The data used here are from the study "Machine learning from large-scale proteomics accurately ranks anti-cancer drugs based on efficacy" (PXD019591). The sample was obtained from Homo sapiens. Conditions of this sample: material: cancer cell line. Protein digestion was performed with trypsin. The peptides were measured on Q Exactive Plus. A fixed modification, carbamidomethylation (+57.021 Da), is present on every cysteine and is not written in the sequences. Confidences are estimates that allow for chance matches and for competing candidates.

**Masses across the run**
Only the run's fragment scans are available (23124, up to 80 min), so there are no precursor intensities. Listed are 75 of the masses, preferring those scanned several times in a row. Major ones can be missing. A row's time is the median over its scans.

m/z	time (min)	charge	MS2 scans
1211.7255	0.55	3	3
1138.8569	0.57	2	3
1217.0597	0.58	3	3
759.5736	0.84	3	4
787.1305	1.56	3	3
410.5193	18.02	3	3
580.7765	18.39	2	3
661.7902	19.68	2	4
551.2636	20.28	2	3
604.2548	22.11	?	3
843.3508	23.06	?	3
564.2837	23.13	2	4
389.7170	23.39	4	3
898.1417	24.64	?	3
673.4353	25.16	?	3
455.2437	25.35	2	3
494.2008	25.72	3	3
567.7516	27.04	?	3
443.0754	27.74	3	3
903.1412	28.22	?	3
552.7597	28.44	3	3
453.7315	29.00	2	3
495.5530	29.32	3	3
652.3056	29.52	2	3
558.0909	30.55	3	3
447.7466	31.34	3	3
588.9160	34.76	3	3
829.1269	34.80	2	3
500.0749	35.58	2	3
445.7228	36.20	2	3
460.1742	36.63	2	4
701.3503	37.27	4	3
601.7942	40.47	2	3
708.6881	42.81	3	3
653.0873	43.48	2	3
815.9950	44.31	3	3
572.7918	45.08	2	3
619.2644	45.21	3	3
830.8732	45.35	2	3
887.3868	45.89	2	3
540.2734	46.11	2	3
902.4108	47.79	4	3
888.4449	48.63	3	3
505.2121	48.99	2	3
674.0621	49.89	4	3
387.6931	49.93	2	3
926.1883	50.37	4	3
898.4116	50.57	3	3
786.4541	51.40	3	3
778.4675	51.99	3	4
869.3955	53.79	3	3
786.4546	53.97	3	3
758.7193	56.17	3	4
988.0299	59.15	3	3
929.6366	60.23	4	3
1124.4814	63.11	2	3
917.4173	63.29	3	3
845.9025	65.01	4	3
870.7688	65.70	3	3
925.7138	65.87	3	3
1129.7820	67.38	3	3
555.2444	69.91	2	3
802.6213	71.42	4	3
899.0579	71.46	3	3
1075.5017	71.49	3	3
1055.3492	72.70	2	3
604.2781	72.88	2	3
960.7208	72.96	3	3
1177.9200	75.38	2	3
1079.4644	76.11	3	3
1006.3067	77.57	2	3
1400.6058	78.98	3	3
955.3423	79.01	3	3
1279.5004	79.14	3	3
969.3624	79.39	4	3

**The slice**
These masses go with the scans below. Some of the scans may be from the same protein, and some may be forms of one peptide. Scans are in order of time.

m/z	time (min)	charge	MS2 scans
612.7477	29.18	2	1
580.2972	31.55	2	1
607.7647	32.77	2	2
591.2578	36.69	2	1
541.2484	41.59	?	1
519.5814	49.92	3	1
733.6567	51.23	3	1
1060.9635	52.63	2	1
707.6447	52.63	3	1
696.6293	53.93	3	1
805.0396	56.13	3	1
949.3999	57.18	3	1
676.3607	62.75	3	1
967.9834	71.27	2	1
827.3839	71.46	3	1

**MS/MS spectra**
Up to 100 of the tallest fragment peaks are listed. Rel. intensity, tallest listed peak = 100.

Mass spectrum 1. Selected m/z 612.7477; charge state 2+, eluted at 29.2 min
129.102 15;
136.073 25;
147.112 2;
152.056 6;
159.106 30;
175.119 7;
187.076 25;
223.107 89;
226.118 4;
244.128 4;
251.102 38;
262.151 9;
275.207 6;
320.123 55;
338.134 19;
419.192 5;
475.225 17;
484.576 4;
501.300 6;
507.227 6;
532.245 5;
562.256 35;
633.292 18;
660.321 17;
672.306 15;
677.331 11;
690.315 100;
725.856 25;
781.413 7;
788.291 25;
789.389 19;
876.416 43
Sequences that fit:
  SYSVGASGSS(+79.97)SR [possible]
  SYSVGASGS(+79.97)SSR [unlikely]
  SYSVGASGSSS(+79.97)R [unlikely]
Same sequence; the site is what is uncertain.
Matched peaks (best match): y1 175.119; a2 223.107; internal SVG-H2O 226.118; internal SVG 244.128; b2 251.102; y2 262.151; b3-H2O 320.123; b3 338.134; b4-H2O 419.192; y5-H3PO4 475.225; y6-H3PO4 562.256; y7-H3PO4 633.292; y8-H3PO4 690.315; y8 788.291; y9-H3PO4 789.389; y10-H3PO4 876.416

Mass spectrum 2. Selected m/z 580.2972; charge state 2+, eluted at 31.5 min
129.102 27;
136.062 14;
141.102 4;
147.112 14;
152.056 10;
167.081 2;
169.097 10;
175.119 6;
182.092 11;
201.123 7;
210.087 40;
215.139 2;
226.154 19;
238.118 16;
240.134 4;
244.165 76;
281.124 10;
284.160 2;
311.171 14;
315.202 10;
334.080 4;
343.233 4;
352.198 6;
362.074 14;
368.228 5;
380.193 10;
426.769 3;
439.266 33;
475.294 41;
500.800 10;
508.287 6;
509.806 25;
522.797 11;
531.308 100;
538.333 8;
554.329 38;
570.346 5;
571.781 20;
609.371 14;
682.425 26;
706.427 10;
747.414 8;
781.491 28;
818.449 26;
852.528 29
Sequences that fit:
  APAAS(+79.97)KAPAAPK [probable]
Matched peaks: y1-H2O 129.102; a2 141.102; y1 147.112; b2 169.097; y2-H2O 226.154; b3 240.134; y2 244.165; b4 311.171; y3 315.202; y4-H2O 368.228; b5-H3PO4 380.193; b6-H3PO4 508.287; parent-H3PO4^2 531.308; y6 554.329; parent-NH3^2 571.781; y7 682.425; b9-H3PO4 747.414; b10-H3PO4 818.449

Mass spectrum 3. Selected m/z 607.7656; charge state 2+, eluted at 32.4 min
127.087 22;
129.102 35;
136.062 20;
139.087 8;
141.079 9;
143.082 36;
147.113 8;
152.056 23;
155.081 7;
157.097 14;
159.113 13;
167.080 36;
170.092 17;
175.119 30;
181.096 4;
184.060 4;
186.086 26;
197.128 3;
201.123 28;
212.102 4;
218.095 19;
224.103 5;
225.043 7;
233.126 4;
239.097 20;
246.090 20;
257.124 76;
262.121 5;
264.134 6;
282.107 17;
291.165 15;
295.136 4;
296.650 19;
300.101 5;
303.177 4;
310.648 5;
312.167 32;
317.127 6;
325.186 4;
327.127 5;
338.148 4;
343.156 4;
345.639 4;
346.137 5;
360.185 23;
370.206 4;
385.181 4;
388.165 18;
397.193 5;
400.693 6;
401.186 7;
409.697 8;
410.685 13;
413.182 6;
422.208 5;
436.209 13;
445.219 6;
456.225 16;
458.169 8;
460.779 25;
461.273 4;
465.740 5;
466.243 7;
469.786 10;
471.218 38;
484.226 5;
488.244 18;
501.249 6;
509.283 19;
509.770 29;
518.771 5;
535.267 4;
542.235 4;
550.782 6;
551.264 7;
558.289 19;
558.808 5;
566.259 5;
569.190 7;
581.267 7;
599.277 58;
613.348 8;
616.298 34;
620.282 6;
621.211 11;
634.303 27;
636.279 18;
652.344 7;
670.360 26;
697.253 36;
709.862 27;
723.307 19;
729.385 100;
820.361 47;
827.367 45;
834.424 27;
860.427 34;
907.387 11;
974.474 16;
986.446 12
Sequences that fit:
  AANMLQQS(+79.97)GSK [probable]
  AANMLQQSGS(+79.97)K [unlikely]
Same sequence; the site is what is uncertain.
Matched peaks (best match): y1-H2O 129.102; b2 143.082; y1 147.113; b3 257.124; y3 291.165; internal ANM 317.127; y4-H3PO4 360.185; internal LQQ 370.206; b4 388.165; y4 458.169; b5-NH3 484.226; y5-H3PO4 488.244; b5 501.249; y5-NH3 569.190; y6-H3PO4 616.298; y6-NH3 697.253; y7-H3PO4 729.385; y7 827.367; y8-H3PO4 860.427; y9-H3PO4 974.474

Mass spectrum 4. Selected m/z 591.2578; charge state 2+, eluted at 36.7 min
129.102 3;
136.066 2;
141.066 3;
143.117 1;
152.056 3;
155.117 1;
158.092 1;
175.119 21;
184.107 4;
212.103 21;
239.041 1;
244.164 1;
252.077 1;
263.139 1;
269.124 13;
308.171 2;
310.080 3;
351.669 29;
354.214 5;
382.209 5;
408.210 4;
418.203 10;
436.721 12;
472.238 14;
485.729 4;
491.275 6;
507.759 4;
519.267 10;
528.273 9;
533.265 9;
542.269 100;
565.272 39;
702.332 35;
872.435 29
Sequences that fit:
  S(+79.97)AAGLHFQDR [confident]
Matched peaks: b2-H3PO4 141.066; y1-NH3 158.092; y1 175.119; b3-H3PO4 212.103; b2 239.041; b4-H3PO4 269.124; internal GLH 308.171; b3 310.080; y5^2 351.669; b5-H3PO4 382.209; y6^2 408.210; y3 418.203; y7^2 436.721; y8^2 472.238; y9^2 507.759; b6-H3PO4 519.267; parent-H3PO4^2 542.269; y4 565.272; y5 702.332; y7 872.435

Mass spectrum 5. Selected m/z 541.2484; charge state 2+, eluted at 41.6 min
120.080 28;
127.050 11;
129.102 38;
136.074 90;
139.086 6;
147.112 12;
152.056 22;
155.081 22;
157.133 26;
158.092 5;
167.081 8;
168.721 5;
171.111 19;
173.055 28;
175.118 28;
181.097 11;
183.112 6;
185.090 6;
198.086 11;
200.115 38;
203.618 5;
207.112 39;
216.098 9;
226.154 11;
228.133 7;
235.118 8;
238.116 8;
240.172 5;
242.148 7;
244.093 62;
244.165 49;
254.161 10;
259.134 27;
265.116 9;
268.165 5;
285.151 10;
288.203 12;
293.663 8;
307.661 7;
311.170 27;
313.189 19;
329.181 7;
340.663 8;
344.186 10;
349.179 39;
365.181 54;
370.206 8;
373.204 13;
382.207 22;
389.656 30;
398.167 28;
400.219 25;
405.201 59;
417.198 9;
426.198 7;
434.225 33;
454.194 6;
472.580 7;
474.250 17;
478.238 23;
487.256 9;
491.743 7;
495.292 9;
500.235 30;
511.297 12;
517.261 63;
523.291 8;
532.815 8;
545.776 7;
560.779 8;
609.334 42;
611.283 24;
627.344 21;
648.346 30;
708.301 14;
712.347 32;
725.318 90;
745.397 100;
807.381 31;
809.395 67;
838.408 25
Sequences that fit:
  GDALNLSS(+79.97)PK [confident]
Matched peaks: y1-H2O 129.102; y1 147.112; b2 173.055; a3 216.098; y2-H2O 226.154; b3 244.093; y2 244.165; y3-H3PO4 313.189; y4-H3PO4 400.219; b5-NH3 454.194; y5 611.283; y6-H3PO4 627.344; y6-NH3 708.301; y6 725.318; y7 838.408

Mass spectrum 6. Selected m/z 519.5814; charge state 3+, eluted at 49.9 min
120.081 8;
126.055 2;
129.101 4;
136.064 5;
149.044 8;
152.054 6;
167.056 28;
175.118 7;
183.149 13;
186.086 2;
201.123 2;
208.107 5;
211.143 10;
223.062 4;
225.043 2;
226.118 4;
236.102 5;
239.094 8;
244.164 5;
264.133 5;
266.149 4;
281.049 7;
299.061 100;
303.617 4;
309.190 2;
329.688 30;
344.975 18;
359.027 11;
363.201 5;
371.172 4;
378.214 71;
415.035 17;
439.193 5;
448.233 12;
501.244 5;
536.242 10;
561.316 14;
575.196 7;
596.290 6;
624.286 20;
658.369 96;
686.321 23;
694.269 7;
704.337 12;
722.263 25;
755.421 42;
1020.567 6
Sequences that fit:
  GQSS(+79.97)PPPAPPICLR [probable]
  GQS(+79.97)SPPPAPPICLR [unlikely]
Same sequence; the site is what is uncertain.
Matched peaks (best match): y1 175.118; internal PI-CO 183.149; b2 186.086; internal PI 211.143; internal PPA 266.149; y5^2 329.688; internal PPPA 363.201; internal PIC 371.172; y6^2 378.214; b5-H3PO4 439.193; y3 448.233; b6-H3PO4 536.242; y4 561.316; y5 658.369; y12^2 686.321; b8-H3PO4 704.337; y6 755.421; y9 1020.567

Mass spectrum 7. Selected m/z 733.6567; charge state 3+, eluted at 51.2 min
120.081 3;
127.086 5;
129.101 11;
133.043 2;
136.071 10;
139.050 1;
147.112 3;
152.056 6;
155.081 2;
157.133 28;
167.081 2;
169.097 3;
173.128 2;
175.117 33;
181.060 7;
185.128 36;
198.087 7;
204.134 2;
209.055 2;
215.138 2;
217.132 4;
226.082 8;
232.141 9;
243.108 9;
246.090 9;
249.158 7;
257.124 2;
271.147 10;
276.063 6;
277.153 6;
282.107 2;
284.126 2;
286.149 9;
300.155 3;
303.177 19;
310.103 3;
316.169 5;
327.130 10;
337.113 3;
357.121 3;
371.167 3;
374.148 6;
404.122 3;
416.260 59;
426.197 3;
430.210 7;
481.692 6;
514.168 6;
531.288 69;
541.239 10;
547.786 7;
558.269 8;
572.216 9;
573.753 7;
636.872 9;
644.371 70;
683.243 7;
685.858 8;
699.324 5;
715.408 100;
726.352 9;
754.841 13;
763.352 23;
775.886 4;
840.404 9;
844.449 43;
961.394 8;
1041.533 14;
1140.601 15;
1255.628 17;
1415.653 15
Sequences that fit:
  LAMNQQCDVS(+79.97)QEALDIQR [confident]
Matched peaks: imm. C(cam) 133.043; a2 157.133; y1 175.117; b2 185.128; internal NQ 243.108; internal MN 246.090; internal QQ 257.124; internal CD 276.063; y2-NH3 286.149; internal ALD 300.155; y2 303.177; b3 316.169; internal NQQ 371.167; internal MNQ 374.148; internal QCD 404.122; y3 416.260; b4 430.210; y4 531.288; b5-NH3 541.239; b5 558.269; y5 644.371; y6 715.408; y7 844.449; y9-H3PO4 1041.533; y10-H3PO4 1140.601; y11-H3PO4 1255.628; y12-H3PO4 1415.653

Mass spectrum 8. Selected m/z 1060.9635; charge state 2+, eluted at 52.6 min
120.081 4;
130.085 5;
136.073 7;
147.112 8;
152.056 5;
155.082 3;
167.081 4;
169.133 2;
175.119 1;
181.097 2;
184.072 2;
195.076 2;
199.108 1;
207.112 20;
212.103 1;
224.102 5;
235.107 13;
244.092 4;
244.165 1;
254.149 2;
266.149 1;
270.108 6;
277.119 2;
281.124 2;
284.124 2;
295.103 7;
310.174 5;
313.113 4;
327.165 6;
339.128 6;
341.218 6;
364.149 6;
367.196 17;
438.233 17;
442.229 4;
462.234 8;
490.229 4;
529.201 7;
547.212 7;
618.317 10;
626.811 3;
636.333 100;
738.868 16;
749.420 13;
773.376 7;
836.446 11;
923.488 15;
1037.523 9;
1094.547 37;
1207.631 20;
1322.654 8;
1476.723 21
Sequences that fit:
  SFENS(+79.97)PGDLGNSSLPTAGYK [confident]
Matched peaks: imm. F 120.081; y1-NH3 130.085; imm. Y 136.073; y1 147.112; internal PG 155.082; internal PT-H2O 181.097; internal PT 199.108; a2 207.112; b2 235.107; internal EN 244.092; internal PGD 270.108; internal FE 277.119; y2 310.174; internal PTAG 327.165; b3 364.149; y3 367.196; y4 438.233; internal PTAGY 490.229; b5-H3PO4 547.212; y6-H2O 618.317; y6 636.333; y15^2 738.868; y7 749.420; y16-H3PO4^2 773.376; y8 836.446; y9 923.488; y10 1037.523; y11 1094.547; y12 1207.631; y13 1322.654; y15 1476.723

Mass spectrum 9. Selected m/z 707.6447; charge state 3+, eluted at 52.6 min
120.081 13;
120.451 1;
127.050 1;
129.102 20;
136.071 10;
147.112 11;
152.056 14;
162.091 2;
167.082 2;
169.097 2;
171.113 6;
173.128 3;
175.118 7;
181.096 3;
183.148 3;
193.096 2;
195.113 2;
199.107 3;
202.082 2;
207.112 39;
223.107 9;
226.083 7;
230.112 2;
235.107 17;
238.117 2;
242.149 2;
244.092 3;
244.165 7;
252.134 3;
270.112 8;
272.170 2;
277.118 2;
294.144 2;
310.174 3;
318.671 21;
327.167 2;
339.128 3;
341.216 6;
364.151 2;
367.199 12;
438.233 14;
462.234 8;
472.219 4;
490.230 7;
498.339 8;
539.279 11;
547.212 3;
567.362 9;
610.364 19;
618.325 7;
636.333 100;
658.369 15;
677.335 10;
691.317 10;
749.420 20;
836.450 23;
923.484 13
The same neutral mass as scan 8, in a different charge state and at about the same time. Shared peaks include that scan's y1, y2, y3, y4, y6, y7, y8 and y9.
Sequences that fit:
  SFENS(+79.97)PGDLGNSSLPTAGYK [confident]
Matched peaks: imm. F 120.081; y1-H2O 129.102; y1 147.112; internal LG 171.113; internal PT-H2O 181.096; internal PT 199.107; internal NS 202.082; a2 207.112; internal EN-H2O 226.083; internal TAG 230.112; b2 235.107; internal EN 244.092; internal FE 277.118; y2 310.174; y6^2 318.671; internal PTAG 327.167; b3 364.151; y3 367.199; y4 438.233; internal PTAGY 490.230; y5 539.279; b5-H3PO4 547.212; y6-H2O 618.325; y6 636.333; y7 749.420; y8 836.450; y9 923.484

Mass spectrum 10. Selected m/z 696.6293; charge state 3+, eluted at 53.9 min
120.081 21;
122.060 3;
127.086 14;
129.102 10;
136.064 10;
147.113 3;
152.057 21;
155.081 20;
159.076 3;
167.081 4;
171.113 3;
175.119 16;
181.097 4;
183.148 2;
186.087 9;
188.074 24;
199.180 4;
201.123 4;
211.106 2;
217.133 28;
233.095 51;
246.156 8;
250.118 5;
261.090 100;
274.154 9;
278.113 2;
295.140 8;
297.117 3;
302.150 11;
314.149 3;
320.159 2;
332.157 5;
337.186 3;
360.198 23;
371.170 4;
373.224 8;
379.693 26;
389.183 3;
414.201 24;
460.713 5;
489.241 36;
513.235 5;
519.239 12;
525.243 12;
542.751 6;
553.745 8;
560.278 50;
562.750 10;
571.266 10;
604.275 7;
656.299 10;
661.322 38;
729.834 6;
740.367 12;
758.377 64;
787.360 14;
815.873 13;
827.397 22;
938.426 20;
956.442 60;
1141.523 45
Sequences that fit:
  MEVGPFSTGQES(+79.97)PTAENAR [confident]
Matched peaks: imm. F 120.081; internal GP-CO 127.086; internal GP 155.081; internal TG 159.076; y1 175.119; internal GQ 186.087; a2 233.095; y2 246.156; b2 261.090; internal GPF 302.150; internal PFS-H2O 314.149; internal PFS 332.157; y3 360.198; y7^2 379.693; internal GPFS 389.183; y8-H3PO4^2 414.201; y4 489.241; y10-H3PO4^2 542.751; y5 560.278; y11-H3PO4^2 571.266; y6 661.322; y7-H2O 740.367; y7 758.377; y15-H3PO4^2 787.360; y16-H3PO4^2 815.873; y8-H3PO4 827.397; y9-H3PO4 956.442; y11-H3PO4 1141.523

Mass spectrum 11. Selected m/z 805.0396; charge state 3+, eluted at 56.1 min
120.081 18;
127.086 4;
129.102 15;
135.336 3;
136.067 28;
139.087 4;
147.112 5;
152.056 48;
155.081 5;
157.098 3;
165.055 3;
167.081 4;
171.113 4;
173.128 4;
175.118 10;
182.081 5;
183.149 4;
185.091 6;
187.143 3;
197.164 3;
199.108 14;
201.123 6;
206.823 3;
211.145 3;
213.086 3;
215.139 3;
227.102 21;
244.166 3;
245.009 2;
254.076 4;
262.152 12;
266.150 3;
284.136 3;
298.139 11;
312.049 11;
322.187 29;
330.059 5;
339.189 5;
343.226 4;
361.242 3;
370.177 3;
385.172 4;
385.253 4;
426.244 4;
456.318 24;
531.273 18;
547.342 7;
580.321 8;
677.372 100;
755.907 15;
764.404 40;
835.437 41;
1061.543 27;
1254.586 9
Sequences that fit:
  KTLLPWDSDES(+79.97)PEASPGPPGPR [likely]
  KTLLPWDS(+79.97)DESPEASPGPPGPR [unlikely]
Same sequence; the site is what is uncertain.
Matched peaks (best match): internal PG-CO 127.086; internal PG 155.081; internal SP-CO 157.098; internal SP-H2O 167.081; y1 175.118; internal LP-CO 183.149; internal SP 185.091; internal TL-CO 187.143; internal PE-CO 199.108; internal LP 211.145; internal TL 215.139; internal PE 227.102; y5^2 262.152; internal PEA 298.139; y7^2 339.189; internal PEAS 385.172; y4 426.244; b4 456.318; y11^2 531.273; y6 580.321; y7 677.372; y8 764.404; y9 835.437; y11 1061.543; b11-H3PO4 1254.586

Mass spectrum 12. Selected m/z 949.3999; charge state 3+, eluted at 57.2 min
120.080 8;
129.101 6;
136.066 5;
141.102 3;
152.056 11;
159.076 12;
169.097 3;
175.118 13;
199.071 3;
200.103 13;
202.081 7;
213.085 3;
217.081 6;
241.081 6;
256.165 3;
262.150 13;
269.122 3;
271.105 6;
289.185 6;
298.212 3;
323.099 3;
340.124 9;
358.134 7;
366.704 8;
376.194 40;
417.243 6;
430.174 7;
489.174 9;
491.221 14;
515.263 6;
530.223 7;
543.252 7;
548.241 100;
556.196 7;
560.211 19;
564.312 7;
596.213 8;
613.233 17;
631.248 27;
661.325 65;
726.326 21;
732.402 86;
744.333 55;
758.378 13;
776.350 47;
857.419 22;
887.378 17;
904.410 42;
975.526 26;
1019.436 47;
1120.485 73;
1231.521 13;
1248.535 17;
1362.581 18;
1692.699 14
Sequences that fit:
  SNSS(+79.97)MAALIAQSENNQTDQDLGDNSR [possible]
  SNS(+79.97)SMAALIAQSENNQTDQDLGDNSR [possible]
Same sequence; the site is what is uncertain.
Matched peaks (best match): y1 175.118; internal SE-H2O 199.071; internal AQ 200.103; b2 202.081; internal SE 217.081; internal AAL 256.165; y2 262.150; b3-H2O 271.105; internal ALI 298.212; b4-H3PO4 358.134; y3 376.194; b5-H3PO4 489.174; y4 491.221; y5 548.241; b6-H3PO4 560.211; b7-H3PO4 631.248; y6 661.325; b8-H3PO4 744.333; y7 776.350; b9-H3PO4 857.419; y8-NH3 887.378; y8 904.410; y9 1019.436; y10 1120.485; y11-NH3 1231.521; y11 1248.535; y12 1362.581; y15 1692.699

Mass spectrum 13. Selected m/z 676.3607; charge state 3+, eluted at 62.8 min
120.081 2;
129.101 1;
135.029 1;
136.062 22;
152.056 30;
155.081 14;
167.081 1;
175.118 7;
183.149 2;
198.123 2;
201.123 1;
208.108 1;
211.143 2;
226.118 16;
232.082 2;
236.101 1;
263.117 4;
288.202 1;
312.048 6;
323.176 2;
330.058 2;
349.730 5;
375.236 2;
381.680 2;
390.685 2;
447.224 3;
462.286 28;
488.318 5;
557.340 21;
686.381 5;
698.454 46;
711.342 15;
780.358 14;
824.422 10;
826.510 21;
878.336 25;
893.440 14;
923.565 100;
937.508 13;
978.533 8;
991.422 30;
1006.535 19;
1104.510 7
Sequences that fit:
  S(+79.97)PRPTGSDLLPGAPILSLR [probable]
Matched peaks: internal PG 155.081; b2-H3PO4 167.081; y1 175.118; internal LP-CO 183.149; internal LS 201.123; internal LP 211.143; internal PGA 226.118; y2 288.202; y6^2 349.730; y3 375.236; b8-H3PO4^2 390.685; b9-H3PO4^2 447.224; y9^2 462.286; y4 488.318; y6 698.454; b8-H3PO4 780.358; y8 826.510; b8 878.336; b9-H3PO4 893.440; y9 923.565; b9 991.422; b10-H3PO4 1006.535; b10 1104.510

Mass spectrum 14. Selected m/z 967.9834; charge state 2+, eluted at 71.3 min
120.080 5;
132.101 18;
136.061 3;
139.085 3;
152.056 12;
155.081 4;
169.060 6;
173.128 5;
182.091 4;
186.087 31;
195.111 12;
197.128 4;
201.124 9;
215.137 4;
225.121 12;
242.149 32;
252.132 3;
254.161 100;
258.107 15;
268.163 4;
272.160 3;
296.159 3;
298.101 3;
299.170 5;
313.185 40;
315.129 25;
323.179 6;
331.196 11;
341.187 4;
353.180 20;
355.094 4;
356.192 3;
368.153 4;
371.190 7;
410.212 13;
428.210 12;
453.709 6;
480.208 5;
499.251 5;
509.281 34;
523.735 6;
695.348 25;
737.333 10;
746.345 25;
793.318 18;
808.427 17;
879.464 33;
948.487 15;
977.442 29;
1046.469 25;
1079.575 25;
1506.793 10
Sequences that fit:
  RPSS(+79.97)VGELASLGQELQAI [possible]
  RPS(+79.97)SVGELASLGQELQAI [possible]
Same sequence; the site is what is uncertain.
Matched peaks (best match): y1 132.101; internal SL-CO 173.128; internal GQ 186.087; internal SL 201.124; internal LQ 242.149; b2 254.161; internal QE 258.107; internal LAS 272.160; internal LGQ 299.170; y3-H2O 313.185; internal GQE 315.129; b3-H2O 323.179; y3 331.196; b3 341.187; internal QEL-H2O 353.180; internal QEL 371.190; b4-H3PO4 410.212; internal LGQE 428.210; internal QELQ 499.251; b5-H3PO4 509.281; b10-H2O^2 523.735; b7-H3PO4 695.348; b14-H2O^2 737.333; b14^2 746.345; b7 793.318; b8-H3PO4 808.427; b9-H3PO4 879.464; b9 977.442; b10-H2O 1046.469; b11-H3PO4 1079.575; b15-H3PO4 1506.793

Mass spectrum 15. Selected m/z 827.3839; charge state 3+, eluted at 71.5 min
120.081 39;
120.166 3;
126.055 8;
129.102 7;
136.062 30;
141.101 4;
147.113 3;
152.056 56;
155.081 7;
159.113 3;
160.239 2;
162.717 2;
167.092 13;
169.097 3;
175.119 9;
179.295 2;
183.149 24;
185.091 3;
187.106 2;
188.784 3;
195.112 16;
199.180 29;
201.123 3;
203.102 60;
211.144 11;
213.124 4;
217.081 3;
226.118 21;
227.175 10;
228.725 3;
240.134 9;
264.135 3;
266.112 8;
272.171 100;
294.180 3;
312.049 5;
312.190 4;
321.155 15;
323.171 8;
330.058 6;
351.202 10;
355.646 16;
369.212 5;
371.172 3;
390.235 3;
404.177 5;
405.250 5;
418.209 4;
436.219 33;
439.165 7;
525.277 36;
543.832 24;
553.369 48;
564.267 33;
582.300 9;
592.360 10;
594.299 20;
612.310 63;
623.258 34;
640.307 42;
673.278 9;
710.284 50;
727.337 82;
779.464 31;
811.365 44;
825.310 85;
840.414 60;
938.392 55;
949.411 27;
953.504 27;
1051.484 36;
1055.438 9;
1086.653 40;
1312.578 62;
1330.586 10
Sequences that fit:
  EGPLGWSSDGSLGSVLLDSPSS(+79.97)PR [probable]
Matched peaks: internal GP 155.081; internal SV-CO 159.113; internal SV-H2O 169.097; y1 175.119; internal PL-CO 183.149; internal SP 185.091; internal SV 187.106; internal LL-CO 199.180; internal SL 201.123; internal PL 211.144; internal LL 227.175; b3-H2O 266.112; y2 272.171; y6^2 355.646; b5-H2O 436.219; y3 439.165; y5-H3PO4 525.277; y6-H3PO4 612.310; y5 623.258; b6 640.307; y6 710.284; b7 727.337; y7 825.310; y8-H3PO4 840.414; y8 938.392; y9-H3PO4 953.504; y9 1051.484; b11-H2O 1055.438; b14-H2O 1312.578; b14 1330.586

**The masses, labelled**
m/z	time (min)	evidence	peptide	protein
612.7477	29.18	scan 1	SYSVGASGSS(+79.97)SR (site uncertain)	CPSF7
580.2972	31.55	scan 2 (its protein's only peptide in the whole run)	APAAS(+79.97)KAPAAPK	NYNRIN (rests on one peptide)
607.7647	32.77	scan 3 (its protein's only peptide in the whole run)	AANMLQQS(+79.97)GSK (site uncertain)	RECQL (rests on one peptide)
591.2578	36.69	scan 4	S(+79.97)AAGLHFQDR	PRAM1
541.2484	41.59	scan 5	GDALNLSS(+79.97)PK	ZSCAN5A (or a close relative)
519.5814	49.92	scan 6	GQSS(+79.97)PPPAPPICLR (site uncertain)	WDR62
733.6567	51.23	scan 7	LAMNQQCDVS(+79.97)QEALDIQR	NXF3
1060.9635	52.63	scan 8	SFENS(+79.97)PGDLGNSSLPTAGYK	MLLT10
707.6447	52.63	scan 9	SFENS(+79.97)PGDLGNSSLPTAGYK	MLLT10
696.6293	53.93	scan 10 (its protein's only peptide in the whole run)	MEVGPFSTGQES(+79.97)PTAENAR	LAS1L (rests on one peptide)
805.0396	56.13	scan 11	KTLLPWDSDES(+79.97)PEASPGPPGPR (site uncertain)	KMT2B
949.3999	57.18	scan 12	SNSS(+79.97)MAALIAQSENNQTDQDLGDNSR (site uncertain)	MLLT10
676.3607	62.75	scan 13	S(+79.97)PRPTGSDLLPGAPILSLR	STK11IP
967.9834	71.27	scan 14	RPSS(+79.97)VGELASLGQELQAI (site uncertain)	WDR62
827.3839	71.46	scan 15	EGPLGWSSDGSLGSVLLDSPSS(+79.97)PR	LIMD1

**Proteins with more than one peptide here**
- Scans 6 and 14: 2 peptides of WD repeat-containing protein 62 (WDR62, O43379). These scans cover residues 30-43 and 1246-1263 of its 1518 residues.
- Scans 8, 9 and 12: 2 peptides of Protein AF-10 (MLLT10, P55197). These scans cover residues 432-451 and 647-672 of its 1068 residues.